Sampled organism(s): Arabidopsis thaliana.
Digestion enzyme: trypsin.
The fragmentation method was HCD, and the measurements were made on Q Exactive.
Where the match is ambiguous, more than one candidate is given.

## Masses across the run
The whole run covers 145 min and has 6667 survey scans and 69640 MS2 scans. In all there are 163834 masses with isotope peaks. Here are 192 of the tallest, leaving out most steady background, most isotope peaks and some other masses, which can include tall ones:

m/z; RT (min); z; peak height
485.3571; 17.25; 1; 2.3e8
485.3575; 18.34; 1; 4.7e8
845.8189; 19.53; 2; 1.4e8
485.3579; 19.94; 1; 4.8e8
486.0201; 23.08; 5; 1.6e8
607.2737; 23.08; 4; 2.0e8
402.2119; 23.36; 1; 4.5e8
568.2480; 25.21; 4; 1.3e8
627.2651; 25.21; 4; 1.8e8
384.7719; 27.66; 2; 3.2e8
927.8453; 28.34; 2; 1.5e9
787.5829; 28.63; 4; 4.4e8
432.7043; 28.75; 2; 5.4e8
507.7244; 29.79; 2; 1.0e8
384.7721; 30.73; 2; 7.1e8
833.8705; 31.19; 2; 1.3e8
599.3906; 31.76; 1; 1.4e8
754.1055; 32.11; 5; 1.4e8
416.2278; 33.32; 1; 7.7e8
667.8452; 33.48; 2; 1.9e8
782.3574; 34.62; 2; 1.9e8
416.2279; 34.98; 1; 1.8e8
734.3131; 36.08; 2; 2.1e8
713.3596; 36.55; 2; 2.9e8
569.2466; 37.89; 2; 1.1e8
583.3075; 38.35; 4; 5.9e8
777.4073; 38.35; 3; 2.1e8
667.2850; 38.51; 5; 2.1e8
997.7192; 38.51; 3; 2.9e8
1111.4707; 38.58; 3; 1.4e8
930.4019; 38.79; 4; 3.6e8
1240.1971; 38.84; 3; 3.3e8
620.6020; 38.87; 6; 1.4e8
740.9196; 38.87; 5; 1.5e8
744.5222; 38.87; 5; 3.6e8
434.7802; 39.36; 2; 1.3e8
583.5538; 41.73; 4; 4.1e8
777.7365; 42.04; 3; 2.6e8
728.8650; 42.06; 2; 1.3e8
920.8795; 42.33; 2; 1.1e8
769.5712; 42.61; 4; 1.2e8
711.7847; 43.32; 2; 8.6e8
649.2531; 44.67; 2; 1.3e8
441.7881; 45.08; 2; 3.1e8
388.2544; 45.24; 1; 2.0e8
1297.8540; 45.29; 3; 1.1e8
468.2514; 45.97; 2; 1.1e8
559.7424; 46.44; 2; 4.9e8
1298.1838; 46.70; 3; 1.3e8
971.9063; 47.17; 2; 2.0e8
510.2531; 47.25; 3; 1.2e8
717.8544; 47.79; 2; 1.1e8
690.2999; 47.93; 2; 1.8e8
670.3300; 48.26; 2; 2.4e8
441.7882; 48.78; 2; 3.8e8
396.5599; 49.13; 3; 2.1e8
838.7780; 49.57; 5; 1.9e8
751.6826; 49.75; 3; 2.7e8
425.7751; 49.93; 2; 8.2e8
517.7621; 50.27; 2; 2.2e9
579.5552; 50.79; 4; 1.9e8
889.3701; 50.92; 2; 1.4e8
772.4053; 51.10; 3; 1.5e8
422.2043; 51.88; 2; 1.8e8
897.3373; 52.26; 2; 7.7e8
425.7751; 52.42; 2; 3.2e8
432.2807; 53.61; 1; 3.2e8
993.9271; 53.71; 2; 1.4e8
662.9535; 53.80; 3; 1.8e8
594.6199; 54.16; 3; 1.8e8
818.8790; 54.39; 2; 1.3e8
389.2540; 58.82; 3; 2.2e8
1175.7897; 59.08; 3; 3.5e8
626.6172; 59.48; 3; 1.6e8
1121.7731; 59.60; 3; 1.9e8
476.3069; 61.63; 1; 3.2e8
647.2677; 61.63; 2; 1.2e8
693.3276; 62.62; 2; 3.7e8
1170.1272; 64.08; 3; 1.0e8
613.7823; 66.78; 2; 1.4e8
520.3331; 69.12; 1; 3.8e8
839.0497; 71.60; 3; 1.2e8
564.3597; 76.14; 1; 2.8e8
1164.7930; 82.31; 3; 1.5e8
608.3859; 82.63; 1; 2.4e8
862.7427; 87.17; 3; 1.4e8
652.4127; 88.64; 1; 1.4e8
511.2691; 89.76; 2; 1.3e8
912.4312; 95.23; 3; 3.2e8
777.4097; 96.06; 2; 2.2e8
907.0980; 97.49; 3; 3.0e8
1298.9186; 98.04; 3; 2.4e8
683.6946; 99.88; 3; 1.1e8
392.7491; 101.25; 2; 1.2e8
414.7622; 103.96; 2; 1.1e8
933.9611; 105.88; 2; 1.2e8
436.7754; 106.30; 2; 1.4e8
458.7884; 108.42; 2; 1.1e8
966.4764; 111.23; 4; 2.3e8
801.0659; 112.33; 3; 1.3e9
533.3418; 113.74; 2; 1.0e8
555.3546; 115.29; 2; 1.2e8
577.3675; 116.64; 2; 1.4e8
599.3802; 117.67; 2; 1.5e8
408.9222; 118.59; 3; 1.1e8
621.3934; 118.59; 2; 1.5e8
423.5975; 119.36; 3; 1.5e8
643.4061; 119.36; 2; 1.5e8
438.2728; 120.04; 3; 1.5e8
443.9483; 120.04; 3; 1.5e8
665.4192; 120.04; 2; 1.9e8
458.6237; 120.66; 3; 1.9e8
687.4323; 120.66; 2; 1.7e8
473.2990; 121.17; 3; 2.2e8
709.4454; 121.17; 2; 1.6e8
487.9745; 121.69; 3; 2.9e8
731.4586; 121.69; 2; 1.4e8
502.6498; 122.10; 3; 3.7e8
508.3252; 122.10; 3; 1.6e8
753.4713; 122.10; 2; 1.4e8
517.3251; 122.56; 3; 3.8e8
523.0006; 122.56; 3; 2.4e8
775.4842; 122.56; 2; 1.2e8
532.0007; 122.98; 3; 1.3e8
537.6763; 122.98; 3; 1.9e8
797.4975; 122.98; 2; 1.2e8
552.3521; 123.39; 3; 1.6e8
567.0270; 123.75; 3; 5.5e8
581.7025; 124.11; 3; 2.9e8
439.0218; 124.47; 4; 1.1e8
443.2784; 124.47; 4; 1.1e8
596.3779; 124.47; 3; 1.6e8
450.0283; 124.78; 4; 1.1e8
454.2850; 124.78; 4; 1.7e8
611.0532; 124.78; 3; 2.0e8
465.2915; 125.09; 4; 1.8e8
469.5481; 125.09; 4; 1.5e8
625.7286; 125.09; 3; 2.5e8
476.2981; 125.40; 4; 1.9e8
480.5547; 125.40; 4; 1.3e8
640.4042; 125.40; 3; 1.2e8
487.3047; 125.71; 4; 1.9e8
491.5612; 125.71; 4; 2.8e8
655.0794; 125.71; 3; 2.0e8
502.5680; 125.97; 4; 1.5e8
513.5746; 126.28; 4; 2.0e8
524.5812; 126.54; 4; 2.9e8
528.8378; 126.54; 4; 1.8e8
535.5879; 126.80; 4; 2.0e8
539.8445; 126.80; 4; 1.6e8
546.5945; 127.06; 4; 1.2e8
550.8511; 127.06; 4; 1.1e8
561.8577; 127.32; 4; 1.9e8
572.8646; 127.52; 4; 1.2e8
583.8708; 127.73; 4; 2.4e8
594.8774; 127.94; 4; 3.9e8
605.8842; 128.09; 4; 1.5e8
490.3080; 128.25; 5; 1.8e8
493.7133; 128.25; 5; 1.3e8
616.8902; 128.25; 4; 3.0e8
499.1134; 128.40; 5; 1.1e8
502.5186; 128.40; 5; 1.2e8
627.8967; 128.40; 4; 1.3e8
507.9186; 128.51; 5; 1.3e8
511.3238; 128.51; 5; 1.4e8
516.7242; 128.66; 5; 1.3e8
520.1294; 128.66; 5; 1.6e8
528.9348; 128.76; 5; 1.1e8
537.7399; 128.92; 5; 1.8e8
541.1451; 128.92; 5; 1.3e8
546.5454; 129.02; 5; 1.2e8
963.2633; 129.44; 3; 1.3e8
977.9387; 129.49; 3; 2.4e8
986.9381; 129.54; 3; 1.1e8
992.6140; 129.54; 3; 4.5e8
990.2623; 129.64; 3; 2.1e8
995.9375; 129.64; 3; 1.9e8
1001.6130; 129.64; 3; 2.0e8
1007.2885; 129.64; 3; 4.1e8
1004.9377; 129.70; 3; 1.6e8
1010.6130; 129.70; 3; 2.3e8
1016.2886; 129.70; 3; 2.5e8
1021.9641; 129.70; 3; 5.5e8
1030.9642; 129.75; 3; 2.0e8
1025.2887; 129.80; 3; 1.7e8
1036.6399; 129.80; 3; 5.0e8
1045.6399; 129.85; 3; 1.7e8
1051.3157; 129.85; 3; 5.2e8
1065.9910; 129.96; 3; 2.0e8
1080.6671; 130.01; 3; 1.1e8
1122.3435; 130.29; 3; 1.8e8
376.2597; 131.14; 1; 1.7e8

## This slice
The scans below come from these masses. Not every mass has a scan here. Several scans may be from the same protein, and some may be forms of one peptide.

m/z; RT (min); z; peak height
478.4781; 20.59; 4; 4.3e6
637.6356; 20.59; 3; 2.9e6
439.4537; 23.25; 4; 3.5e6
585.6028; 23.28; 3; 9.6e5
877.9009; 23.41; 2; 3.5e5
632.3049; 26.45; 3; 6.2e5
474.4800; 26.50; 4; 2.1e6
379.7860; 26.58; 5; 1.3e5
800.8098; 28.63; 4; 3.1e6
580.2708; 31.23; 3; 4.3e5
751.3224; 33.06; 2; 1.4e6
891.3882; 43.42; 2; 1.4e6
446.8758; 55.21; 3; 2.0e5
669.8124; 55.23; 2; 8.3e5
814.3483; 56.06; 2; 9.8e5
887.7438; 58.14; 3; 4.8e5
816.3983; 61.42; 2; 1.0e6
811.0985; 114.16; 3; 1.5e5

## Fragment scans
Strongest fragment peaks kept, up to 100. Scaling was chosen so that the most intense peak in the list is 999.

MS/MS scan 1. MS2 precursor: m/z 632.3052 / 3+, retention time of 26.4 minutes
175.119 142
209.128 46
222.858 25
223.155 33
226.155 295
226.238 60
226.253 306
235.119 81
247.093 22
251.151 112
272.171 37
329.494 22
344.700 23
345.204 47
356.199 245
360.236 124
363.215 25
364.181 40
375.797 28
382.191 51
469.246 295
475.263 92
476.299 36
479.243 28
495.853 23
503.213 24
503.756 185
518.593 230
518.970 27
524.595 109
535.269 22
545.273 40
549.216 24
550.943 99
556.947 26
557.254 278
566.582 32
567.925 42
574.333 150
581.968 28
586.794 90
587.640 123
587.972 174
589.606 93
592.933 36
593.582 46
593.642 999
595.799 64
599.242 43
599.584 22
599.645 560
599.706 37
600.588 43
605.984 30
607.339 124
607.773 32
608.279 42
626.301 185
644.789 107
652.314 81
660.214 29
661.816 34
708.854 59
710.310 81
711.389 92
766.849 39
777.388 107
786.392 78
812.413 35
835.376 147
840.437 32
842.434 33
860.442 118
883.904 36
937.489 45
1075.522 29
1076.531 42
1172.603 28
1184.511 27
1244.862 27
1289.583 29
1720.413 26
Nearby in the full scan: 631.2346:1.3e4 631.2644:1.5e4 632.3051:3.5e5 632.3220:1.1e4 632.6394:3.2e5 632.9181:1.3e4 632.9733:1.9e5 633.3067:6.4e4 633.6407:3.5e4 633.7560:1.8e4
Labelled peaks: 175.12 -> y1 +R | 360.24 -> y3 +GK | 475.26 -> y4 +D | 574.33 -> y5 +V | 711.39 -> y6 +H | 356.20 -> y6++ | 840.44 -> y7 +E | 937.49 -> y8 +P | 469.25 -> y8++ | 644.79 -> y11++ +PSS[+79.9663] | 710.31 -> y12++ +M | 766.85 -> y13++ +L | 835.38 -> y14++ +H | 557.25 -> y14+++ | 883.90 -> y15++ +P | 589.61 -> y15+++ | 226.16 -> b2 +KP | 363.22 -> b3 +H | 476.30 -> b4 +L | 607.34 -> b5 +M | 1184.51 -> b10 | 503.76 -> y9-H3PO4++ | 595.80 -> y11-H3PO4++ | 786.39 -> y14-H3PO4++ | 209.13 -> b2-NH3 | 345.20 -> b3-H2O | 860.44 -> b8-H3PO4 | 599.65 -> prec-H3PO4+++ | 626.30 -> prec-H2O+++ | 223.16 -> int(HL-CO) | 235.12 -> int(PH) | 251.15 -> int(HL) | 382.19 -> int(HLM) | 479.24 -> int(PHLM)
Peptide candidates:
#1 KPHLMPSS[+79.9663]PEHVDGKR - probable, 95%
Protein: Protein THALLO (THAL, Q8L3P4)

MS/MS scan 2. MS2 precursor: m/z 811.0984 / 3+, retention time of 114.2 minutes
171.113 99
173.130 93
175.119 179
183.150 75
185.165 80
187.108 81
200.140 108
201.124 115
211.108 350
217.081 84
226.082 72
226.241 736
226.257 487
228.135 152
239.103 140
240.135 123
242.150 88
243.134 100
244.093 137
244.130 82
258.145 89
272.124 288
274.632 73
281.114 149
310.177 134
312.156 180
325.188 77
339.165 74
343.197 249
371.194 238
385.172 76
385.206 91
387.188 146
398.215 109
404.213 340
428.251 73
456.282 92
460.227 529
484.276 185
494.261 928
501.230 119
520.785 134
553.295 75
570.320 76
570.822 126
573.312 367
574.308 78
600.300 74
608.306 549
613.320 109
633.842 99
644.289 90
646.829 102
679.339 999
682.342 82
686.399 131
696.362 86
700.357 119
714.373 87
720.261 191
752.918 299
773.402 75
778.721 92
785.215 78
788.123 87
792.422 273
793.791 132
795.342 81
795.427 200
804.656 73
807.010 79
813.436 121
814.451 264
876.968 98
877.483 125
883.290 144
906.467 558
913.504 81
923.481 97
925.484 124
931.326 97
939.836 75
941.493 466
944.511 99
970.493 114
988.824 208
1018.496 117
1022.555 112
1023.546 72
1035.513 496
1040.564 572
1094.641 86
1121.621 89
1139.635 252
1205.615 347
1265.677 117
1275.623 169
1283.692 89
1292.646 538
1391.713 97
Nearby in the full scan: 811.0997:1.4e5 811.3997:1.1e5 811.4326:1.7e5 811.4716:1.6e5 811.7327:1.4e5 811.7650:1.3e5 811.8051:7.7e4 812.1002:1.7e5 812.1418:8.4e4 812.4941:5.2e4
Labelled peaks: 310.18 -> y2 +YK | 494.26 -> y4 +PS | 608.31 -> y5 +N | 679.34 -> y6 +A | 792.42 -> y7 +L | 906.47 -> y8 +N | 1035.51 -> y9 +E | 1205.62 -> y11 +GL | 1292.65 -> y12 +S | 646.83 -> y12++ | 1391.71 -> y13 +V | 696.36 -> y13++ | 272.12 -> b3 +VGD | 371.19 -> b4 +V | 484.28 -> b5 +I | 613.32 -> b6 +E | 700.36 -> b7 +S | 813.44 -> b8 +I | 941.49 -> b9 +Q | 1040.56 -> b10 +V | 1139.64 -> b11 +V | 1283.69 -> b13 +SG | 1275.62 -> y12-NH3 | 682.34 -> b7-H2O | 795.43 -> b8-H2O | 923.48 -> b9-H2O | 1022.56 -> b10-H2O | 1023.55 -> b10-NH3 | 1121.62 -> b11-H2O | 1265.68 -> b13-H2O | 244.13 -> a3 | 343.20 -> a4 | 456.28 -> a5 | 913.50 -> a9 | 171.11 -> int(GL) | 173.13 -> int(SI-CO) | 187.11 -> int(VS) | 200.14 -> int(QV-CO) | 201.12 -> int(SI) | 217.08 -> int(ES) | 226.08 -> int(EN-H2O) | 228.14 -> int(QV) | 240.14 -> int(SGL-H2O) | 242.15 -> int(IQ) | 243.13 -> int(IE) | 244.09 -> int(EN) | 258.15 -> int(SGL) | 385.21 -> int(GDVI) | 387.19 -> int(SGLE) | 428.25 -> int(SIQV)
Peptide candidates:
#1 VGDVIESIQVVSGLENLANPSYK - confident, 99%
Protein: Peptidyl-prolyl cis-trans isomerase CYP38, chloroplastic (CYP38, Q9SSA5)

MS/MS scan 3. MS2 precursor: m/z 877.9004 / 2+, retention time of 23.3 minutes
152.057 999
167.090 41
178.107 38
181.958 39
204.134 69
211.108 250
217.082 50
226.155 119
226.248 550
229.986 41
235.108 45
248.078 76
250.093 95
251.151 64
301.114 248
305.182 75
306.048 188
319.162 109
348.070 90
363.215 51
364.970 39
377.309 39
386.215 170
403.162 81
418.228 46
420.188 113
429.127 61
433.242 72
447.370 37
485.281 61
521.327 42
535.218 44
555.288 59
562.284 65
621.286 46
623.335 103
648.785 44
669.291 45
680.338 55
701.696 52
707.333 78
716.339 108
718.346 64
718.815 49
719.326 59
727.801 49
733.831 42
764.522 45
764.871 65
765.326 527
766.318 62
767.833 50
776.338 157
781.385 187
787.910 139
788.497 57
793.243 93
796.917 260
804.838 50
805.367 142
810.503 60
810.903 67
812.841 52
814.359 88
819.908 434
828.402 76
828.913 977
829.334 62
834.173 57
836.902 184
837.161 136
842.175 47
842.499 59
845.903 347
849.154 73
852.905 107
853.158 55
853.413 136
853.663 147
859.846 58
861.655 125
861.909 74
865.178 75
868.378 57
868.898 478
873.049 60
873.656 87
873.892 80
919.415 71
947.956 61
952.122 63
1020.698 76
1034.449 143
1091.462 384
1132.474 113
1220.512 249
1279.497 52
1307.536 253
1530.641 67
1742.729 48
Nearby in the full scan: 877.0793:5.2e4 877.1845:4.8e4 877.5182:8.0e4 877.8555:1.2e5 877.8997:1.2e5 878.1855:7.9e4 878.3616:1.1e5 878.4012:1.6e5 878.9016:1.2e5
Relative to scan 1, the neutral mass is about 140.11 Da lighter. Shared peaks include that scan's b2 and b3. Shifted by that mass, divided by the ion's charge: scan 1's y14++ to 765.33 (y13++ here).
Labelled peaks: 204.13 -> y2 +GK | 319.16 -> y3 +D | 418.23 -> y4 +V | 555.29 -> y5 +H | 781.39 -> y7 +PE | 1132.47 -> y10 +PS[+79.9663]S | 1279.50 -> y11 +M[+15.9949] | 765.33 -> y13++ +HL | 226.16 -> b2 +KP | 363.22 -> b3 +H | 623.34 -> b5 +LM[+15.9949] | 669.29 -> b11++ | 718.82 -> b12++ +V | 776.34 -> b13++ +D | 804.84 -> b14++ +G | 716.34 -> y13-H3PO4++ | 764.87 -> y14-H3PO4++ | 767.83 -> b13-NH3++ | 828.91 -> prec-H3PO4++ | 845.90 -> prec-CH4SO++ | 868.90 -> prec-H2O++
Peptide candidates:
#1 KPHLM[+15.9949]PS[+79.9663]SPEHVDGK - possible, 60%
#2 KPHLM[+15.9949]PSS[+79.9663]PEHVDGK - unlikely, 35%
Localization is not certain.
Protein: Protein THALLO (THAL, Q8L3P4)

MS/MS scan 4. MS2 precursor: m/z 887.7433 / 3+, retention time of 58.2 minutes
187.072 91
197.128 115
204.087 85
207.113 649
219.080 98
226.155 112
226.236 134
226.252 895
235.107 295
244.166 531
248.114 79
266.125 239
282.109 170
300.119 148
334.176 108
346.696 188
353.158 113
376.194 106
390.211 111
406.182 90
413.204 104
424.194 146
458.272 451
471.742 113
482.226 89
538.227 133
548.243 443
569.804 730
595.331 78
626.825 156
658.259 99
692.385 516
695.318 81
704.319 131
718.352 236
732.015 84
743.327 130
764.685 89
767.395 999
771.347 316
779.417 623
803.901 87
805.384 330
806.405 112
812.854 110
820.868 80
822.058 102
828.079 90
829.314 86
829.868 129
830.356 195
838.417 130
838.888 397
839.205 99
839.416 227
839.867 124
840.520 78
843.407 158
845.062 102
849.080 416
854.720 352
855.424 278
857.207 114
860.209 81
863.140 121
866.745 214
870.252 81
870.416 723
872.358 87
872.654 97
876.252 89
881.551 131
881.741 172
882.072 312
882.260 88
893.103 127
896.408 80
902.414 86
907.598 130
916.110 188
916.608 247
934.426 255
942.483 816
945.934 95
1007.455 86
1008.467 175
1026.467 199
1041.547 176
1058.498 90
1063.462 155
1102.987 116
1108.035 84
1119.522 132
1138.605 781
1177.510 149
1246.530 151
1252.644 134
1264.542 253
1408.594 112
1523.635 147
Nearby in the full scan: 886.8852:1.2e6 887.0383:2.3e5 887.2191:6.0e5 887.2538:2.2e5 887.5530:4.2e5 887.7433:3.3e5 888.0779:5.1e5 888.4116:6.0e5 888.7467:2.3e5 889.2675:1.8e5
Labelled peaks: 458.27 -> y4 | 595.33 -> y5 +H | 692.39 -> y6 +P | 346.70 -> y6++ | 779.42 -> y7 +S | 390.21 -> y7++ | 942.48 -> y8 +Y | 471.74 -> y8++ | 1041.55 -> y9 +V | 1138.61 -> y10 +P | 569.80 -> y10++ | 1252.64 -> y11 +N | 626.83 -> y11++ | 896.41 -> y16++ | 945.93 -> y17++ +V | 1119.52 -> y20++ +SM[+15.9949]I | 845.06 -> y23+++ +HSA | 266.13 -> b3 +GAH | 353.16 -> b4 +S | 424.19 -> b5 +A | 658.26 -> b7 +SM[+15.9949] | 771.35 -> b8 +I | 870.42 -> b9 +V | 1523.64 -> b15 | 803.90 -> y15-H3PO4++ | 248.11 -> b3-H2O | 406.18 -> b5-H2O | 1026.47 -> b11-H3PO4 | 881.74 -> prec-H2O+++ | 882.07 -> prec-NH3+++
Peptide candidates:
#1 GAHSASM[+15.9949]IVSS[+79.9663]PSTNPVYSPHPSVR - likely, 75%
#2 GAHSASM[+15.9949]IVSSPS[+79.9663]TNPVYSPHPSVR - unlikely, 10%
#3 GAHSASM[+15.9949]IVS[+79.9663]SPSTNPVYSPHPSVR - unlikely, 5%
#4 GAHSASM[+15.9949]IVSSPST[+79.9663]NPVYSPHPSVR - unlikely, 5%
Localization is not certain.
Protein: hypothetical protein (AT9943_LOCUS17649, A0A7G2F699)

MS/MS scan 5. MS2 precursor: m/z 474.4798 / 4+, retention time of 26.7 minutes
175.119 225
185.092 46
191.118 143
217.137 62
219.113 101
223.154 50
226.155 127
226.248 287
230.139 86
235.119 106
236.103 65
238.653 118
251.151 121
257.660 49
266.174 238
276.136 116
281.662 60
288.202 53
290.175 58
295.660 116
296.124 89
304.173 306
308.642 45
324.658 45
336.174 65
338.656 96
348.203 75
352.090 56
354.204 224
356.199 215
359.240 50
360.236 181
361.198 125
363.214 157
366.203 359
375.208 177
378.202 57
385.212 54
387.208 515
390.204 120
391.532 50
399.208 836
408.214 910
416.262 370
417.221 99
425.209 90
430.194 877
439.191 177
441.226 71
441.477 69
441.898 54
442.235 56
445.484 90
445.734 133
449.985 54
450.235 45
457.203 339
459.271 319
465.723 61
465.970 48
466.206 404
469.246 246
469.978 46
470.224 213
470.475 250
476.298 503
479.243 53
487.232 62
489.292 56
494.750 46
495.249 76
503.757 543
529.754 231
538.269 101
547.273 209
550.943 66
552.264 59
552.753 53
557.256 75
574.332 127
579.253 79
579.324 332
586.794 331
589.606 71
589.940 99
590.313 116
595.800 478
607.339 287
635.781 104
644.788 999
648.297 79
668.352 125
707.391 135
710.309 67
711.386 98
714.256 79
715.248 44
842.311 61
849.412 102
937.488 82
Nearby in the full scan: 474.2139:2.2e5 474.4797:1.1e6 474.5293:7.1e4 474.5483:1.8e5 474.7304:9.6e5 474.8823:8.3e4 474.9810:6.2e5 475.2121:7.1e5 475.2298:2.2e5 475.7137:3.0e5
The same neutral mass as scan 1, in a different charge state and at about the same time. Recurring here: that scan's y6, y6++, y8, y8++, y11++, y12++, y14+++ and y15+++.
Labelled peaks: 175.12 -> y1 +R | 360.24 -> y3 +GK | 574.33 -> y5 +VD | 711.39 -> y6 +H | 356.20 -> y6++ | 937.49 -> y8 +PE | 469.25 -> y8++ | 644.79 -> y11++ +PSS[+79.9663] | 430.19 -> y11+++ | 710.31 -> y12++ +M | 557.26 -> y14+++ +HL | 589.61 -> y15+++ +P | 226.16 -> b2 +KP | 363.21 -> b3 +H | 476.30 -> b4 +L | 238.65 -> b4++ | 607.34 -> b5 +M | 304.17 -> b5++ | 503.76 -> y9-H3PO4++ | 547.27 -> y10-H3PO4++ | 595.80 -> y11-H3PO4++ | 635.78 -> y11-H2O++ | 459.27 -> b4-NH3 | 230.14 -> b4-NH3++ | 590.31 -> b5-NH3 | 295.66 -> b5-NH3++ | 387.21 -> b7-H2O++ | 449.99 -> prec-H3PO4++++ | 469.98 -> prec-H2O++++ | 470.22 -> prec-NH3++++ | 185.09 -> int(PS) | 223.15 -> int(HL-CO) | 235.12 -> int(PH) | 251.15 -> int(HL) | 348.20 -> int(PHL) | 352.09 -> int(PSS[+79.9663]) | 479.24 -> int(PHLM) | 715.25 -> int(PSS[+79.9663]PEH) | 450.24 -> prec-H3PO4++++ isotope | 470.48 -> prec-NH3++++ isotope | 589.94 -> y15+++ isotope
Peptide candidates:
#1 KPHLMPSS[+79.9663]PEHVDGKR - probable, 95%
Protein: Protein THALLO (THAL, Q8L3P4)

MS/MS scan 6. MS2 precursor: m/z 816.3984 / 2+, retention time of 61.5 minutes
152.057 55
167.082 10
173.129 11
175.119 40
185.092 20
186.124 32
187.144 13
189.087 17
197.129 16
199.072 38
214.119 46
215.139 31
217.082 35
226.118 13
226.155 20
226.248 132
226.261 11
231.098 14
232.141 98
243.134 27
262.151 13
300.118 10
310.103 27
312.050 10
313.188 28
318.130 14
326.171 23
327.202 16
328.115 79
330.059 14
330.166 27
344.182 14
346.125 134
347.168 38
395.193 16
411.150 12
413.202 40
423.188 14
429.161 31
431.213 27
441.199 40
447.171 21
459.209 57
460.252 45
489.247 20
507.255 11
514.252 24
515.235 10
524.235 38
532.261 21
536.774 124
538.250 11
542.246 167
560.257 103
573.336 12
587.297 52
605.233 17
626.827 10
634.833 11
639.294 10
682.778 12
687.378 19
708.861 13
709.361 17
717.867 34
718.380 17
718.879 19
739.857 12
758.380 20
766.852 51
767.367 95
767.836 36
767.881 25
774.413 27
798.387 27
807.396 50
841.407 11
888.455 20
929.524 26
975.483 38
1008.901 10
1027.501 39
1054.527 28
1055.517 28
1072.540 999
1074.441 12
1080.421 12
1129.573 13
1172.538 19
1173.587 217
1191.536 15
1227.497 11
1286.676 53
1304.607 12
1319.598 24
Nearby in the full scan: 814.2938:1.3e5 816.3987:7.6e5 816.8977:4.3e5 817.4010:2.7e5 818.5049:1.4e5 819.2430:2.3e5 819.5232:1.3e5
Labelled peaks: 175.12 -> y1 +R | 232.14 -> y2 +G | 347.17 -> y3 +D | 460.25 -> y4 +L | 573.34 -> y5 +I | 687.38 -> y6 +N | 774.41 -> y7 +S | 888.46 -> y8 +N | 975.48 -> y9 +S | 1072.54 -> y10 +P | 536.77 -> y10++ | 1173.59 -> y11 +T | 587.30 -> y11++ | 1286.68 -> y12 +L | 217.08 -> b2 +ES | 346.13 -> b3 +E | 459.21 -> b4 +L | 560.26 -> b5 +T | 1172.54 -> b11 | 1054.53 -> y10-H2O | 1055.52 -> y10-NH3 | 634.83 -> y12-H2O++ | 199.07 -> b2-H2O | 328.12 -> b3-H2O | 441.20 -> b4-H2O | 542.25 -> b5-H2O | 639.29 -> b6-H2O | 189.09 -> a2 | 318.13 -> a3 | 431.21 -> a4 | 532.26 -> a5 | 807.40 -> prec-H2O++ | 167.08 -> int(PS-H2O) | 185.09 -> int(PS) | 187.14 -> int(LT-CO) | 197.13 -> int(LT-H2O) | 215.14 -> int(LT) | 243.13 -> int(EL) | 326.17 -> int(ELT-H2O) | 330.17 -> int(SEL) | 344.18 -> int(ELT)
Peptide candidates:
#1 ESELTPSNSNILDGR - confident, 99%
Protein: Peptidyl-prolyl cis-trans isomerase CYP38, chloroplastic (CYP38, Q9SSA5)

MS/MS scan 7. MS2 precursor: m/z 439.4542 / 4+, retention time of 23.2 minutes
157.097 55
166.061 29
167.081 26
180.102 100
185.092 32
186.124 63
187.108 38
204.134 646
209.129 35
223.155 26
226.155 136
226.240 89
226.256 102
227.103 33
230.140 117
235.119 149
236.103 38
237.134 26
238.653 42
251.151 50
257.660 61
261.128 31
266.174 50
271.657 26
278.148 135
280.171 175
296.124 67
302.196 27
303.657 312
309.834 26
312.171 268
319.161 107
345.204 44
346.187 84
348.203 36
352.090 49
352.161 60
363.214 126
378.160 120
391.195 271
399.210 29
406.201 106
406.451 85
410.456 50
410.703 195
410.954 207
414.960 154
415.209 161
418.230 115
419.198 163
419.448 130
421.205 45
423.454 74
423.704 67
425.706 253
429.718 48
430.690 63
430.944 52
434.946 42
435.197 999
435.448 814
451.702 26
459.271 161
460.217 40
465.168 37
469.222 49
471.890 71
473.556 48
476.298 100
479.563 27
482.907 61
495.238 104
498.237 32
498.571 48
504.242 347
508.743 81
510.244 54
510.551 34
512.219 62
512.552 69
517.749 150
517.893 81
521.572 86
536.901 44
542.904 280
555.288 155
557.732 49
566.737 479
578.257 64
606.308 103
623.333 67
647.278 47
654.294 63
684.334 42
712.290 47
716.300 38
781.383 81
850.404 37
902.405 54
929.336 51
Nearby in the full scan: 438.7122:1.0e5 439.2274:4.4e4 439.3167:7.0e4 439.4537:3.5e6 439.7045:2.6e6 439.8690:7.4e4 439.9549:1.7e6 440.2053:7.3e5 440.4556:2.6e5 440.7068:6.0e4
Relative to scan 5, this peptide measures about 140.10 Da lighter. Shared peaks include scan 5's b2, b3, b4 and b4++. Shifted by that mass, divided by the ion's charge: scan 5's y14+++ to 510.55 (y13+++ here), y15+++ to 542.90 (y14+++ here).
Labelled peaks: 204.13 -> y2 +GK | 319.16 -> y3 +D | 418.23 -> y4 +V | 555.29 -> y5 +H | 278.15 -> y5++ | 684.33 -> y6 +E | 781.38 -> y7 +P | 391.20 -> y7++ | 566.74 -> y10++ +PSS[+79.9663] | 378.16 -> y10+++ | 510.55 -> y13+++ +HLM[+15.9949] | 542.90 -> y14+++ +P | 226.16 -> b2 +KP | 363.21 -> b3 +H | 476.30 -> b4 +L | 238.65 -> b4++ | 623.33 -> b5 +M[+15.9949] | 312.17 -> b5++ | 517.89 -> b13+++ | 536.90 -> b14+++ +G | 186.12 -> y2-H2O | 187.11 -> y2-NH3 | 850.40 -> y8-H3PO4 | 425.71 -> y8-H3PO4++ | 469.22 -> y9-H3PO4++ | 517.75 -> y10-H3PO4++ | 557.73 -> y10-H2O++ | 209.13 -> b2-NH3 | 345.20 -> b3-H2O | 346.19 -> b3-NH3 | 459.27 -> b4-NH3 | 230.14 -> b4-NH3++ | 606.31 -> b5-NH3 | 303.66 -> b5-NH3++ | 414.96 -> prec-H3PO4++++ | 423.45 -> prec-CH4SO++++ | 435.20 -> prec-NH3++++ | 157.10 -> int(PS-CO) | 167.08 -> int(PS-H2O) | 185.09 -> int(PS) | 223.16 -> int(HL-CO) | 227.10 -> int(PE) | 235.12 -> int(PH) | 237.13 -> int(HV) | 251.15 -> int(HL) | 261.13 -> int(LM[+15.9949]) | 348.20 -> int(PHL) | 352.09 -> int(PSS[+79.9663]) | 352.16 -> int(HVD) | 495.24 -> int(PHLM[+15.9949]) | 578.26 -> int(PEHVD) | 415.21 -> prec-H3PO4++++ isotope | 423.70 -> prec-CH4SO++++ isotope | 435.45 -> prec-NH3++++ isotope
Peptide candidates:
#1 KPHLM[+15.9949]PSS[+79.9663]PEHVDGK - confident, 98%
Protein: Protein THALLO (THAL, Q8L3P4)

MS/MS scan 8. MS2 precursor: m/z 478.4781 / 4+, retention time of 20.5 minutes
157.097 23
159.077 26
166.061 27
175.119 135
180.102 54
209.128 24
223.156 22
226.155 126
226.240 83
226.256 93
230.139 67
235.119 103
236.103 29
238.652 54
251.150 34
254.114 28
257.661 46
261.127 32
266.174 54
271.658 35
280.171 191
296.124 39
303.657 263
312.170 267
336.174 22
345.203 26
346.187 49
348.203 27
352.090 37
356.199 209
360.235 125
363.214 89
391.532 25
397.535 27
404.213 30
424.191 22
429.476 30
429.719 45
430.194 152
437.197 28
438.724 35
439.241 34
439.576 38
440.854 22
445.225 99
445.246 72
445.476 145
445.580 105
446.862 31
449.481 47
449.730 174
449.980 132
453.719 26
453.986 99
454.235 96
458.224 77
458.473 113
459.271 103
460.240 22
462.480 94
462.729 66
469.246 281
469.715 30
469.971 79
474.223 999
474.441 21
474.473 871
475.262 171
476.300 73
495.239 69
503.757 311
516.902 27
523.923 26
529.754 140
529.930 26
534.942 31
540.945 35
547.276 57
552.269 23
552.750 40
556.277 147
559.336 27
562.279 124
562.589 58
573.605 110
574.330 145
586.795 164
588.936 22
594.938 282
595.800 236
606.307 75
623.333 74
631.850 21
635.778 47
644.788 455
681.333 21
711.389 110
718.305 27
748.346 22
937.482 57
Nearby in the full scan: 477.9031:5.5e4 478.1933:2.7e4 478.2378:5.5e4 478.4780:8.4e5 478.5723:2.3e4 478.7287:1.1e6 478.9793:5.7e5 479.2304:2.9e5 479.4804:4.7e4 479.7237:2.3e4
Relative to scan 1, this peptide measures about 15.99 Da heavier. The peaks in common include scan 1's y3, y4, y5, y6, y6++, y8, y8++ and y11++. Shifted by that mass, divided by the ion's charge: that scan's b5 to 623.33, y12++ to 718.31, y14+++ to 562.59, y15+++ to 594.94.
Labelled peaks: 175.12 -> y1 +R | 360.24 -> y3 +GK | 475.26 -> y4 +D | 574.33 -> y5 +V | 711.39 -> y6 +H | 356.20 -> y6++ | 937.48 -> y8 +PE | 469.25 -> y8++ | 552.75 -> y9++ +S[+79.9663] | 644.79 -> y11++ +PS | 430.19 -> y11+++ | 718.31 -> y12++ +M[+15.9949] | 516.90 -> y13+++ +L | 562.59 -> y14+++ +H | 594.94 -> y15+++ +P | 226.16 -> b2 +KP | 363.21 -> b3 +H | 476.30 -> b4 +L | 238.65 -> b4++ | 623.33 -> b5 +M[+15.9949] | 312.17 -> b5++ | 404.21 -> b7++ +PS | 460.24 -> y8-H2O++ | 503.76 -> y9-H3PO4++ | 547.28 -> y10-H3PO4++ | 595.80 -> y11-H3PO4++ | 635.78 -> y11-H2O++ | 209.13 -> b2-NH3 | 345.20 -> b3-H2O | 346.19 -> b3-NH3 | 459.27 -> b4-NH3 | 230.14 -> b4-NH3++ | 559.34 -> b5-CH4SO | 606.31 -> b5-NH3 | 303.66 -> b5-NH3++ | 438.72 -> b8-H3PO4++ | 453.99 -> prec-H3PO4++++ | 462.48 -> prec-CH4SO++++ | 474.22 -> prec-NH3++++ | 223.16 -> int(HL-CO) | 235.12 -> int(PH) | 251.15 -> int(HL) | 261.13 -> int(LM[+15.9949]) | 348.20 -> int(PHL) | 352.09 -> int(PSS[+79.9663]) | 495.24 -> int(PHLM[+15.9949]) | 454.24 -> prec-H3PO4++++ isotope | 462.73 -> prec-CH4SO++++ isotope | 474.47 -> prec-NH3++++ isotope
Peptide candidates:
#1 KPHLM[+15.9949]PSS[+79.9663]PEHVDGKR - confident, 99%
Protein: Protein THALLO (THAL, Q8L3P4)

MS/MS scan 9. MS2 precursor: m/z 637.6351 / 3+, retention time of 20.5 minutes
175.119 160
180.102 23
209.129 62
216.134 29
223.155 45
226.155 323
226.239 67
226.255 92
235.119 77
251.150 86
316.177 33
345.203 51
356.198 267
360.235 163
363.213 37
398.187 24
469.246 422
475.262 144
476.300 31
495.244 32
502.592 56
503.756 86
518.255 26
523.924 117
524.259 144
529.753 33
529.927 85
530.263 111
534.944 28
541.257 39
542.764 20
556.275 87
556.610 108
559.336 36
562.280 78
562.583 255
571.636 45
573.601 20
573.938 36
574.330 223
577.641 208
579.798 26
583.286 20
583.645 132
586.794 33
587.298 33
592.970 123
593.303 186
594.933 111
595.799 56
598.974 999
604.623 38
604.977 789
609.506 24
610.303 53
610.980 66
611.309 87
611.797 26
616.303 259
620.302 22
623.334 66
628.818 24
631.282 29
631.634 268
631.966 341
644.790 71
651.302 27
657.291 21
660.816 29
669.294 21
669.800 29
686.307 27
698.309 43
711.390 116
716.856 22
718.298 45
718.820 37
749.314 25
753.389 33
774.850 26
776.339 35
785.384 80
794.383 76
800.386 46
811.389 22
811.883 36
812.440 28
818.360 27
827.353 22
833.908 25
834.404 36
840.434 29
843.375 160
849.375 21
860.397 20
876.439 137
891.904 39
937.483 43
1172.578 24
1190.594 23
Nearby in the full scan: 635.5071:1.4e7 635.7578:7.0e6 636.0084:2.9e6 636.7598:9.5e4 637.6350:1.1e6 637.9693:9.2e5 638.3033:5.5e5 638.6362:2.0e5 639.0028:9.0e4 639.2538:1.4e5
Same neutral mass as scan 8, in a different charge state and at about the same time. Shared peaks include scan 8's y5, y6, y6++, y8, y8++, y11++, y12++ and y14+++.
Labelled peaks: 175.12 -> y1 +R | 360.24 -> y3 +GK | 475.26 -> y4 +D | 574.33 -> y5 +V | 711.39 -> y6 +H | 356.20 -> y6++ | 840.43 -> y7 +E | 937.48 -> y8 +P | 469.25 -> y8++ | 644.79 -> y11++ +PSS[+79.9663] | 718.30 -> y12++ +M[+15.9949] | 774.85 -> y13++ +L | 843.38 -> y14++ +H | 562.58 -> y14+++ | 891.90 -> y15++ +P | 226.16 -> b2 +KP | 363.21 -> b3 +H | 476.30 -> b4 +L | 623.33 -> b5 +M[+15.9949] | 669.29 -> b11++ | 718.82 -> b12++ +V | 776.34 -> b13++ +D | 503.76 -> y9-H3PO4++ | 1190.59 -> y11-H3PO4 | 595.80 -> y11-H3PO4++ | 686.31 -> y12-CH4SO++ | 794.38 -> y14-H3PO4++ | 209.13 -> b2-NH3 | 345.20 -> b3-H2O | 559.34 -> b5-CH4SO | 876.44 -> b8-H3PO4 | 620.30 -> b11-H3PO4++ | 604.98 -> prec-H3PO4+++ | 616.30 -> prec-CH4SO+++ | 631.63 -> prec-H2O+++ | 631.97 -> prec-NH3+++ | 223.16 -> int(HL-CO) | 235.12 -> int(PH) | 251.15 -> int(HL) | 398.19 -> int(HLM[+15.9949]) | 669.80 -> b11++ isotope
Peptide candidates:
#1 KPHLM[+15.9949]PSS[+79.9663]PEHVDGKR - confident, 98%
Protein: Protein THALLO (THAL, Q8L3P4)

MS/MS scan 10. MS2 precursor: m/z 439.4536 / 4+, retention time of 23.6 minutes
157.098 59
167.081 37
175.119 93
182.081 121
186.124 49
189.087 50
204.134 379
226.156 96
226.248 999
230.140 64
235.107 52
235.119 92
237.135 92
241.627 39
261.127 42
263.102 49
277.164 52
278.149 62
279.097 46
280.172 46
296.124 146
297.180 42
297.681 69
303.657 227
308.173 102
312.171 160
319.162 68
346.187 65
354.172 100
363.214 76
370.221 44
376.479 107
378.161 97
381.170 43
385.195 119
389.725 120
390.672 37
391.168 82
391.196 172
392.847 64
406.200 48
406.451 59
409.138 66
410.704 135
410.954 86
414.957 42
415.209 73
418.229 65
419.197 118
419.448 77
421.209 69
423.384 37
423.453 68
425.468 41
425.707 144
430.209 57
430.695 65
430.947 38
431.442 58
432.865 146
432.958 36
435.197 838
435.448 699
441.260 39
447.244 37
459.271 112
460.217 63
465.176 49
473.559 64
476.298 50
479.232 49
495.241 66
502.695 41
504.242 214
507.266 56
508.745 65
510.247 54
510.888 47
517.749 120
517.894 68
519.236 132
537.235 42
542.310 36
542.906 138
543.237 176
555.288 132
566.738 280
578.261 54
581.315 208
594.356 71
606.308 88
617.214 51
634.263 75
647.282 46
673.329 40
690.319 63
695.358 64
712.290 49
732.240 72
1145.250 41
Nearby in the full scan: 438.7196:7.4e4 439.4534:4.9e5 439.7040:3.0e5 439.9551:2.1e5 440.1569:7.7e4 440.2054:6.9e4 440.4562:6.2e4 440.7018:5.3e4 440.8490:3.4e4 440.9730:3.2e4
Same precursor as scan 7 and at about the same time. Shared peaks include that scan's y3, y4, y5, y5++, y7++, y10++, y10+++ and y14+++.
Labelled peaks: 204.13 -> y2 +GK | 319.16 -> y3 +D | 418.23 -> y4 +V | 555.29 -> y5 +H | 278.15 -> y5++ | 391.20 -> y7++ +PE | 566.74 -> y10++ +PSS[+79.9663] | 378.16 -> y10+++ | 542.91 -> y14+++ | 226.16 -> b2 +KP | 363.21 -> b3 +H | 476.30 -> b4 +L | 312.17 -> b5++ +M[+15.9949] | 517.89 -> b13+++ | 186.12 -> y2-H2O | 425.71 -> y8-H3PO4++ | 517.75 -> y10-H3PO4++ | 346.19 -> b3-NH3 | 459.27 -> b4-NH3 | 230.14 -> b4-NH3++ | 606.31 -> b5-NH3 | 303.66 -> b5-NH3++ | 414.96 -> prec-H3PO4++++ | 423.45 -> prec-CH4SO++++ | 435.20 -> prec-NH3++++ | 495.24 -> int(PHLM[+15.9949]) | 578.26 -> int(PEHVD) | 415.21 -> prec-H3PO4++++ isotope | 435.45 -> prec-NH3++++ isotope | 543.24 -> y14+++ isotope
Peptide candidates:
#1 KPHLM[+15.9949]PSS[+79.9663]PEHVDGK - confident, 98%
Protein: Protein THALLO (THAL, Q8L3P4)

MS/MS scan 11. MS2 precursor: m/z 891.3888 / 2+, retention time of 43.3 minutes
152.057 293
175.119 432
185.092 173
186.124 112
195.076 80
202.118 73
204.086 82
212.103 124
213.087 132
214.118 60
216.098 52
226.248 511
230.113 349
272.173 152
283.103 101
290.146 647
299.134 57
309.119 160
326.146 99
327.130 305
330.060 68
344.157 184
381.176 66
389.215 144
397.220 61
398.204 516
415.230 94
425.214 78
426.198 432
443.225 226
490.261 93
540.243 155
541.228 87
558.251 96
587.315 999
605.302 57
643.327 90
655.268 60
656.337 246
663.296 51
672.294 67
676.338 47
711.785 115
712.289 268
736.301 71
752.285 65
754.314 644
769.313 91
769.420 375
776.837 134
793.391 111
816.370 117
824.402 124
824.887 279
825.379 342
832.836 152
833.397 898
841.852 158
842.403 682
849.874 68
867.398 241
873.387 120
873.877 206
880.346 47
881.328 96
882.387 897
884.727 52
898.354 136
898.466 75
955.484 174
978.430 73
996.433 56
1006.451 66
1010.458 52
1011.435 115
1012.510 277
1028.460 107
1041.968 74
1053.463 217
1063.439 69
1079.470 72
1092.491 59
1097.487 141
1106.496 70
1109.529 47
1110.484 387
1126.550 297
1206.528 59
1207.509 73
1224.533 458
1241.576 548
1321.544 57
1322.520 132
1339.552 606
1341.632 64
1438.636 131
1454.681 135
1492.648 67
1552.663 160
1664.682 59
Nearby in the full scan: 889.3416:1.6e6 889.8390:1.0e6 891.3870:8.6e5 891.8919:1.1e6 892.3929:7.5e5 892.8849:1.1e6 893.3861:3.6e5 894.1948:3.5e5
Labelled peaks: 175.12 -> y1 +R | 290.15 -> y2 +D | 389.22 -> y3 +V | 490.26 -> y4 +T | 587.32 -> y5 +P | 754.31 -> y6 +S[+79.9663] | 867.40 -> y7 +I | 996.43 -> y8 +E | 1053.46 -> y9 +G | 1110.48 -> y10 +G | 1224.53 -> y11 +N | 1339.55 -> y12 +D | 1552.66 -> y14 +NV | 776.84 -> y14++ | 230.11 -> b2 +QT | 344.16 -> b3 +N | 443.23 -> b4 +V | 558.25 -> b5 +D | 672.29 -> b6 +N | 1028.46 -> b10 | 656.34 -> y6-H3PO4 | 736.30 -> y6-H2O | 769.42 -> y7-H3PO4 | 898.47 -> y8-H3PO4 | 978.43 -> y8-H2O | 955.48 -> y9-H3PO4 | 1012.51 -> y10-H3PO4 | 1126.55 -> y11-H3PO4 | 1207.51 -> y11-NH3 | 1241.58 -> y12-H3PO4 | 1321.54 -> y12-H2O | 1322.52 -> y12-NH3 | 1454.68 -> y14-H3PO4 | 212.10 -> b2-H2O | 213.09 -> b2-NH3 | 326.15 -> b3-H2O | 327.13 -> b3-NH3 | 425.21 -> b4-H2O | 426.20 -> b4-NH3 | 540.24 -> b5-H2O | 541.23 -> b5-NH3 | 655.27 -> b6-NH3 | 712.29 -> b7-NH3 | 769.31 -> b8-NH3 | 898.35 -> b9-NH3 | 1010.46 -> b10-H2O | 1011.44 -> b10-NH3 | 1097.49 -> b11-H3PO4 | 202.12 -> a2 | 415.23 -> a4 | 842.40 -> prec-H3PO4++ | 882.39 -> prec-H2O++ | 186.12 -> int(NV-CO) | 214.12 -> int(NV) | 216.10 -> int(TN)
Peptide candidates:
#1 QTNVDNGGEIS[+79.9663]PTVDR - confident, 99%
Protein: Homeobox protein HAT3.1 (HAT3.1, Q04996)

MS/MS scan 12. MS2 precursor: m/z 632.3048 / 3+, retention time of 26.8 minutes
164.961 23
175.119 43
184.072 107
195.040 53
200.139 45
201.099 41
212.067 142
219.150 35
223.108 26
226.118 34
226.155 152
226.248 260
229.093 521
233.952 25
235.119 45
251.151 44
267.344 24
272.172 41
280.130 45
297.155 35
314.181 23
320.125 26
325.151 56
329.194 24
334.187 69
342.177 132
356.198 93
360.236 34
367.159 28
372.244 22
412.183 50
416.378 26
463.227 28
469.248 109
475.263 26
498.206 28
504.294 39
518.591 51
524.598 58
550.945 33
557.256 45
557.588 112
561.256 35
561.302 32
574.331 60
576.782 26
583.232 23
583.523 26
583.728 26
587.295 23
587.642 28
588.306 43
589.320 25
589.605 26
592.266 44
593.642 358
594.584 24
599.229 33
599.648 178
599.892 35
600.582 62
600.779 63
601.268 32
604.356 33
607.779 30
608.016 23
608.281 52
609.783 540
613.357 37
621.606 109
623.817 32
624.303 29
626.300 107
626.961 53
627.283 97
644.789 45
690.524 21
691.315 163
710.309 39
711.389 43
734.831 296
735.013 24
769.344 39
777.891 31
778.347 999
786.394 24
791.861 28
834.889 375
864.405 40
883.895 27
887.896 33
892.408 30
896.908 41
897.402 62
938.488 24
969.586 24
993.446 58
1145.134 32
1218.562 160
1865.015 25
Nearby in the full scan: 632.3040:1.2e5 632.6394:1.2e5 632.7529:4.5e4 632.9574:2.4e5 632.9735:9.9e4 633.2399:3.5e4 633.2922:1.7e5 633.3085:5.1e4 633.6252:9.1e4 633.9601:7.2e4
Labelled peaks: 175.12 -> y1 +R | 360.24 -> y3 +GK | 475.26 -> y4 +D | 574.33 -> y5 +V | 711.39 -> y6 +H | 356.20 -> y6++ | 469.25 -> y8++ +PE | 644.79 -> y11++ +PSS[+79.9663] | 710.31 -> y12++ +M | 557.26 -> y14+++ +HL | 589.61 -> y15+++ +P | 226.16 -> b2 +KP | 786.39 -> y14-H3PO4++ | 599.65 -> prec-H3PO4+++ | 626.30 -> prec-H2O+++
Peptide candidates:
#1 KPHLMPSS[+79.9663]PEHVDGKR - possible, 50%
#2 KPHLMPS[+79.9663]SPEHVDGKR - possible, 40%
Localization is not certain.
Protein: Protein THALLO (THAL, Q8L3P4)
Probable second peptide in the scan: NNISSYPQETSDREEK (3+), giving 229.09 -> b2 | 342.18 -> b3 | 561.30 -> y4 | 864.41 -> y7 | 993.45 -> y8 | 1218.56 -> y10

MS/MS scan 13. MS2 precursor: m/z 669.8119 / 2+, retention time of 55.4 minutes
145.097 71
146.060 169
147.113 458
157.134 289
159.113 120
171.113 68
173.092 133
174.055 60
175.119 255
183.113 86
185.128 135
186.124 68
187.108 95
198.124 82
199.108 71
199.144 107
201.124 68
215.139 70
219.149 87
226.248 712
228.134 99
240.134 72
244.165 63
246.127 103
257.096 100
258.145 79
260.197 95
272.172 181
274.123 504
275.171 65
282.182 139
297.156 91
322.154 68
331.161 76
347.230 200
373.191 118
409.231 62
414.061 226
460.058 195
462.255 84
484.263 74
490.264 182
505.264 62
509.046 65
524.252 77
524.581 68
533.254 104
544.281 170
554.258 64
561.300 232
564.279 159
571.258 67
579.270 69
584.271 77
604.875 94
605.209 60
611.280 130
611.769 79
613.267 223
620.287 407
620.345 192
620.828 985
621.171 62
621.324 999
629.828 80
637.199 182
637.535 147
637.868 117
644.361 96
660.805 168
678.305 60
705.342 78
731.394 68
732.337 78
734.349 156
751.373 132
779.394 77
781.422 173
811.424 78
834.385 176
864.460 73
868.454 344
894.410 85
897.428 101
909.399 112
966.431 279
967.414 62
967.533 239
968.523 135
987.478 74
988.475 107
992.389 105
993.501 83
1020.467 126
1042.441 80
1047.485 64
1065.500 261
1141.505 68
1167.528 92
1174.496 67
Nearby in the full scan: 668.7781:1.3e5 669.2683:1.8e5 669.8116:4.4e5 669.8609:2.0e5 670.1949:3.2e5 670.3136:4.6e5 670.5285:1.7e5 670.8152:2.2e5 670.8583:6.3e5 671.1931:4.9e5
Labelled peaks: 147.11 -> y1 +K | 260.20 -> y2 +L | 347.23 -> y3 +S | 462.26 -> y4 +D | 966.43 -> y8 | 1065.50 -> y9 +V | 533.25 -> y9++ | 613.27 -> y10++ +C[+57.0215] | 274.12 -> b2 +LC[+57.0215] | 373.19 -> b3 +V | 992.39 -> b8 | 644.36 -> y6-H3PO4 | 781.42 -> y7-H3PO4 | 868.45 -> y8-H3PO4 | 1047.49 -> y9-H2O | 484.26 -> y9-H3PO4++ | 524.25 -> y9-H2O++ | 564.28 -> y10-H3PO4++ | 579.27 -> b5-H2O | 779.39 -> b7-H3PO4 | 894.41 -> b8-H3PO4 | 1174.50 -> b10-H2O | 246.13 -> a2 | 620.83 -> prec-H3PO4++ | 660.81 -> prec-H2O++ | 621.32 -> prec-H3PO4++ isotope
Peptide candidates:
#1 LC[+57.0215]VSHS[+79.9663]LDSLK - confident, 98%
Protein: hypothetical protein (AT9943_LOCUS17649, A0A7G2F699)

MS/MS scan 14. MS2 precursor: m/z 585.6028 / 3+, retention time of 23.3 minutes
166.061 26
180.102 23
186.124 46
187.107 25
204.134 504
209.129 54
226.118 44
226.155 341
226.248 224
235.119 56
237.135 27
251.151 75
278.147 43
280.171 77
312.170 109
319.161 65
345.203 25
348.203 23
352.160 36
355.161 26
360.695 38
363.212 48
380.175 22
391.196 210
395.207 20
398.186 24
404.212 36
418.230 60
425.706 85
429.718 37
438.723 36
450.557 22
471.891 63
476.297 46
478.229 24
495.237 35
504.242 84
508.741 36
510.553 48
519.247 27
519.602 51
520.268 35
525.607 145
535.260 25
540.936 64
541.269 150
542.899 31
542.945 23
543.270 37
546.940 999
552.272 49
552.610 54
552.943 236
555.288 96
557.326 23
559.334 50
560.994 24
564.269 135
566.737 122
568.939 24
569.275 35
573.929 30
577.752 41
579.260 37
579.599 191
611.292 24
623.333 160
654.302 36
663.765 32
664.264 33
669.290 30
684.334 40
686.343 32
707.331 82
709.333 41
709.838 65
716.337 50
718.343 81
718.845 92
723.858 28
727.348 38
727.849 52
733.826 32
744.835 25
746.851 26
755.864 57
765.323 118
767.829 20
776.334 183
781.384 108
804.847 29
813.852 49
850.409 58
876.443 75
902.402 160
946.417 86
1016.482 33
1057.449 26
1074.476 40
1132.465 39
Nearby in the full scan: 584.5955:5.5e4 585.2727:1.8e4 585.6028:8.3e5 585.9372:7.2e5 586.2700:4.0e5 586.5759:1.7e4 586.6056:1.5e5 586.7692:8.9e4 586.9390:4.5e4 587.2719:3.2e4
The same neutral mass as scan 7, at another charge and at about the same time. Recurring here: that scan's y4, y5, y5++, y6, y7, y7++, y10++ and y13+++.
Labelled peaks: 204.13 -> y2 +GK | 319.16 -> y3 +D | 418.23 -> y4 +V | 555.29 -> y5 +H | 278.15 -> y5++ | 684.33 -> y6 +E | 781.38 -> y7 +P | 391.20 -> y7++ | 1132.47 -> y10 +PSS[+79.9663] | 566.74 -> y10++ | 765.32 -> y13++ +HLM[+15.9949] | 510.55 -> y13+++ | 813.85 -> y14++ +P | 226.16 -> b2 +KP | 363.21 -> b3 +H | 476.30 -> b4 +L | 623.33 -> b5 +M[+15.9949] | 312.17 -> b5++ | 360.70 -> b6++ +P | 404.21 -> b7++ +S | 669.29 -> b11++ | 776.33 -> b13++ +VD | 804.85 -> b14++ +G | 186.12 -> y2-H2O | 187.11 -> y2-NH3 | 850.41 -> y8-H3PO4 | 425.71 -> y8-H3PO4++ | 716.34 -> y13-H3PO4++ | 209.13 -> b2-NH3 | 345.20 -> b3-H2O | 559.33 -> b5-CH4SO | 395.21 -> b7-H2O++ | 876.44 -> b8-H3PO4 | 438.72 -> b8-H3PO4++ | 727.35 -> b13-H3PO4++ | 767.83 -> b13-NH3++ | 755.86 -> b14-H3PO4++ | 552.94 -> prec-H3PO4+++ | 564.27 -> prec-CH4SO+++ | 579.60 -> prec-H2O+++ | 235.12 -> int(PH) | 237.14 -> int(HV) | 251.15 -> int(HL) | 348.20 -> int(PHL) | 352.16 -> int(HVD) | 398.19 -> int(HLM[+15.9949]) | 495.24 -> int(PHLM[+15.9949]) | 727.85 -> b13-H3PO4++ isotope
Peptide candidates:
#1 KPHLM[+15.9949]PSS[+79.9663]PEHVDGK - probable, 95%
Protein: Protein THALLO (THAL, Q8L3P4)

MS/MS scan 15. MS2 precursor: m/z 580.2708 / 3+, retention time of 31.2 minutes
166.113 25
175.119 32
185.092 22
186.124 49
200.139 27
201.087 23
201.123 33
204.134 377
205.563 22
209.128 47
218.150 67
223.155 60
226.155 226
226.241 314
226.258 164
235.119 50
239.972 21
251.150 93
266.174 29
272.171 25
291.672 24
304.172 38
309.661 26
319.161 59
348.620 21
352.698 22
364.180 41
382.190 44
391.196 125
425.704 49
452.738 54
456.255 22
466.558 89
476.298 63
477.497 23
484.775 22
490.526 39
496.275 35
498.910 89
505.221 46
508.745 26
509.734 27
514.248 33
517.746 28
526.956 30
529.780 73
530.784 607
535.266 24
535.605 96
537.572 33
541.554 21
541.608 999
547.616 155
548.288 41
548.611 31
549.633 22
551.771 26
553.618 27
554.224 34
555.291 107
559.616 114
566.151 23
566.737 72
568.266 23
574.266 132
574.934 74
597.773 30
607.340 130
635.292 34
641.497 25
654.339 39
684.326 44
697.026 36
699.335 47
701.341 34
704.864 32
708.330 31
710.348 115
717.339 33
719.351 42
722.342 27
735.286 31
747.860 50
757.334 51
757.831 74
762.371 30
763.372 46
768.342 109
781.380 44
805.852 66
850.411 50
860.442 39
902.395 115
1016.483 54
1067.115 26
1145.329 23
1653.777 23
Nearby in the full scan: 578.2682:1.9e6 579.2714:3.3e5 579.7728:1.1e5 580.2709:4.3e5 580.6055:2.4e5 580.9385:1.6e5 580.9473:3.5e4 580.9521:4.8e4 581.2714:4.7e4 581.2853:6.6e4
Compared with scan 10, this peptide measures about 15.99 Da lighter. The peaks in common include that scan's b2, b4, y2, y3, y5, y7++ and y10++. Shifted by that mass, divided by the ion's charge: that scan's b5++ to 304.17, y14+++ to 537.57.
Labelled peaks: 204.13 -> y2 +GK | 319.16 -> y3 +D | 555.29 -> y5 +HV | 684.33 -> y6 +E | 781.38 -> y7 +P | 391.20 -> y7++ | 566.74 -> y10++ +PSS[+79.9663] | 757.33 -> y13++ +HLM | 505.22 -> y13+++ | 805.85 -> y14++ +P | 537.57 -> y14+++ | 226.16 -> b2 +KP | 476.30 -> b4 +HL | 607.34 -> b5 +M | 304.17 -> b5++ | 352.70 -> b6++ +P | 768.34 -> b13++ | 186.12 -> y2-H2O | 763.37 -> y7-H2O | 382.19 -> y7-H2O++ | 850.41 -> y8-H3PO4 | 425.70 -> y8-H3PO4++ | 517.75 -> y10-H3PO4++ | 708.33 -> y13-H3PO4++ | 209.13 -> b2-NH3 | 860.44 -> b8-H3PO4 | 719.35 -> b13-H3PO4++ | 747.86 -> b14-H3PO4++ | 547.62 -> prec-H3PO4+++ | 574.27 -> prec-H2O+++ | 757.83 -> y13++ isotope
Peptide candidates:
#1 KPHLMPSS[+79.9663]PEHVDGK - probable, 95%
Protein: Protein THALLO (THAL, Q8L3P4)

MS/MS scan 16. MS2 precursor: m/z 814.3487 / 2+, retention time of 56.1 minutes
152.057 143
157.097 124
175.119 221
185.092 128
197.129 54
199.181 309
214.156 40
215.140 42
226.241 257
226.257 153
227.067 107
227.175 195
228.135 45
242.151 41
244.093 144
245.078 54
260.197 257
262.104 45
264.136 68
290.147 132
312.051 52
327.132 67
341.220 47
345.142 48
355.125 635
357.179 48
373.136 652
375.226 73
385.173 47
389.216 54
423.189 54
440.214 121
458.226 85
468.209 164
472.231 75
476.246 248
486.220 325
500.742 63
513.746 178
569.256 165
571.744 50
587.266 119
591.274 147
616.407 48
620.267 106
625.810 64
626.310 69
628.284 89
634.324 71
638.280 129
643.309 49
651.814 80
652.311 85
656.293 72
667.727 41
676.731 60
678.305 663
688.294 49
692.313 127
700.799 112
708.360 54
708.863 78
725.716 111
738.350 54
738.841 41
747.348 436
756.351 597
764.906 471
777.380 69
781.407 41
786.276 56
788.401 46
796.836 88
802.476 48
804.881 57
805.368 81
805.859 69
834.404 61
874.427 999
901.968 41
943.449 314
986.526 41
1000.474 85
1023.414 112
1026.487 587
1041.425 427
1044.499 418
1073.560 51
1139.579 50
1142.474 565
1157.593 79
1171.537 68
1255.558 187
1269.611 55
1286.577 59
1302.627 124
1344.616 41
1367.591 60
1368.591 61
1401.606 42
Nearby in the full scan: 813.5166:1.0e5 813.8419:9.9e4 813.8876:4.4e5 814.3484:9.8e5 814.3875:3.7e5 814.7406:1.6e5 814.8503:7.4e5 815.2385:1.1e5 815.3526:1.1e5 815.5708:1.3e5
Labelled peaks: 175.12 -> y1 +R | 290.15 -> y2 +D | 389.22 -> y3 +V | 476.25 -> y4 +S | 591.27 -> y5 +D | 678.31 -> y6 +S | 777.38 -> y7 +V | 874.43 -> y8 +P | 1041.43 -> y9 +S[+79.9663] | 1142.47 -> y10 +T | 571.74 -> y10++ | 1255.56 -> y11 +L | 628.28 -> y11++ | 692.31 -> y12++ +Q | 245.08 -> b2 +ED | 373.14 -> b3 +Q | 486.22 -> b4 +L | 587.27 -> b5 +T | 943.45 -> y9-H3PO4 | 1023.41 -> y9-H2O | 472.23 -> y9-H3PO4++ | 1044.50 -> y10-H3PO4 | 227.07 -> b2-H2O | 355.13 -> b3-H2O | 468.21 -> b4-H2O | 569.26 -> b5-H2O | 656.29 -> b6-H3PO4 | 345.14 -> a3 | 458.23 -> a4 | 197.13 -> int(PV) | 214.16 -> int(QL-CO) | 215.14 -> int(LT) | 242.15 -> int(QL) | 244.09 -> int(DQ) | 357.18 -> int(DQL)
Peptide candidates:
#1 EDQLTS[+79.9663]PVSDSVDR - confident, 99%
Protein: Protein THALLO (THAL, Q8L3P4)

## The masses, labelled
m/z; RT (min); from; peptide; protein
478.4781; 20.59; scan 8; KPHLM[+15.9949]PSS[+79.9663]PEHVDGKR; THAL
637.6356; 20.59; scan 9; KPHLM[+15.9949]PSS[+79.9663]PEHVDGKR; THAL
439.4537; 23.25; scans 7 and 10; KPHLM[+15.9949]PSS[+79.9663]PEHVDGK; THAL
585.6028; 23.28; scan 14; KPHLM[+15.9949]PSS[+79.9663]PEHVDGK; THAL
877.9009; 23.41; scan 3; KPHLM[+15.9949]PS[+79.9663]SPEHVDGK (site uncertain); THAL
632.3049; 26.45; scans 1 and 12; KPHLMPSS[+79.9663]PEHVDGKR; THAL
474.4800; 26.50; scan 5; KPHLMPSS[+79.9663]PEHVDGKR; THAL
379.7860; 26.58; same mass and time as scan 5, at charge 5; KPHLMPSS[+79.9663]PEHVDGKR; THAL
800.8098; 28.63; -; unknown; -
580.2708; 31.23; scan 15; KPHLMPSS[+79.9663]PEHVDGK; THAL
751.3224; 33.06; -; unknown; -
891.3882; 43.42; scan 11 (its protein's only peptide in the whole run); QTNVDNGGEIS[+79.9663]PTVDR; HAT3.1 (rests on one peptide)
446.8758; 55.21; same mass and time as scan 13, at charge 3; LC[+57.0215]VSHS[+79.9663]LDSLK; hypothetical protein (A0A7G2F699)
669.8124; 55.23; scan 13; LC[+57.0215]VSHS[+79.9663]LDSLK; hypothetical protein (A0A7G2F699)
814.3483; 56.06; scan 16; EDQLTS[+79.9663]PVSDSVDR; THAL
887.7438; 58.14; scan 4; GAHSASM[+15.9949]IVSS[+79.9663]PSTNPVYSPHPSVR (site uncertain); hypothetical protein (A0A7G2F699)
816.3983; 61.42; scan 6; ESELTPSNSNILDGR; CYP38
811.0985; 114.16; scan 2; VGDVIESIQVVSGLENLANPSYK; CYP38

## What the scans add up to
- Scans 1, 3, 5, 7, 8, 9, 10, 12, 14, 15 and 16: 3 peptides of Protein THALLO (THAL, Q8L3P4). These scans cover residues 354-367 and 570-585 of its 654 residues.
- Scans 2 and 6: 2 peptides of Peptidyl-prolyl cis-trans isomerase CYP38, chloroplastic (CYP38, Q9SSA5). These scans cover residues 379-393 and 412-434 of its 437 residues.
- Scans 4 and 13: 2 peptides of hypothetical protein (AT9943_LOCUS17649, A0A7G2F699). These scans cover residues 88-98 and 1516-1540 of its 4268 residues.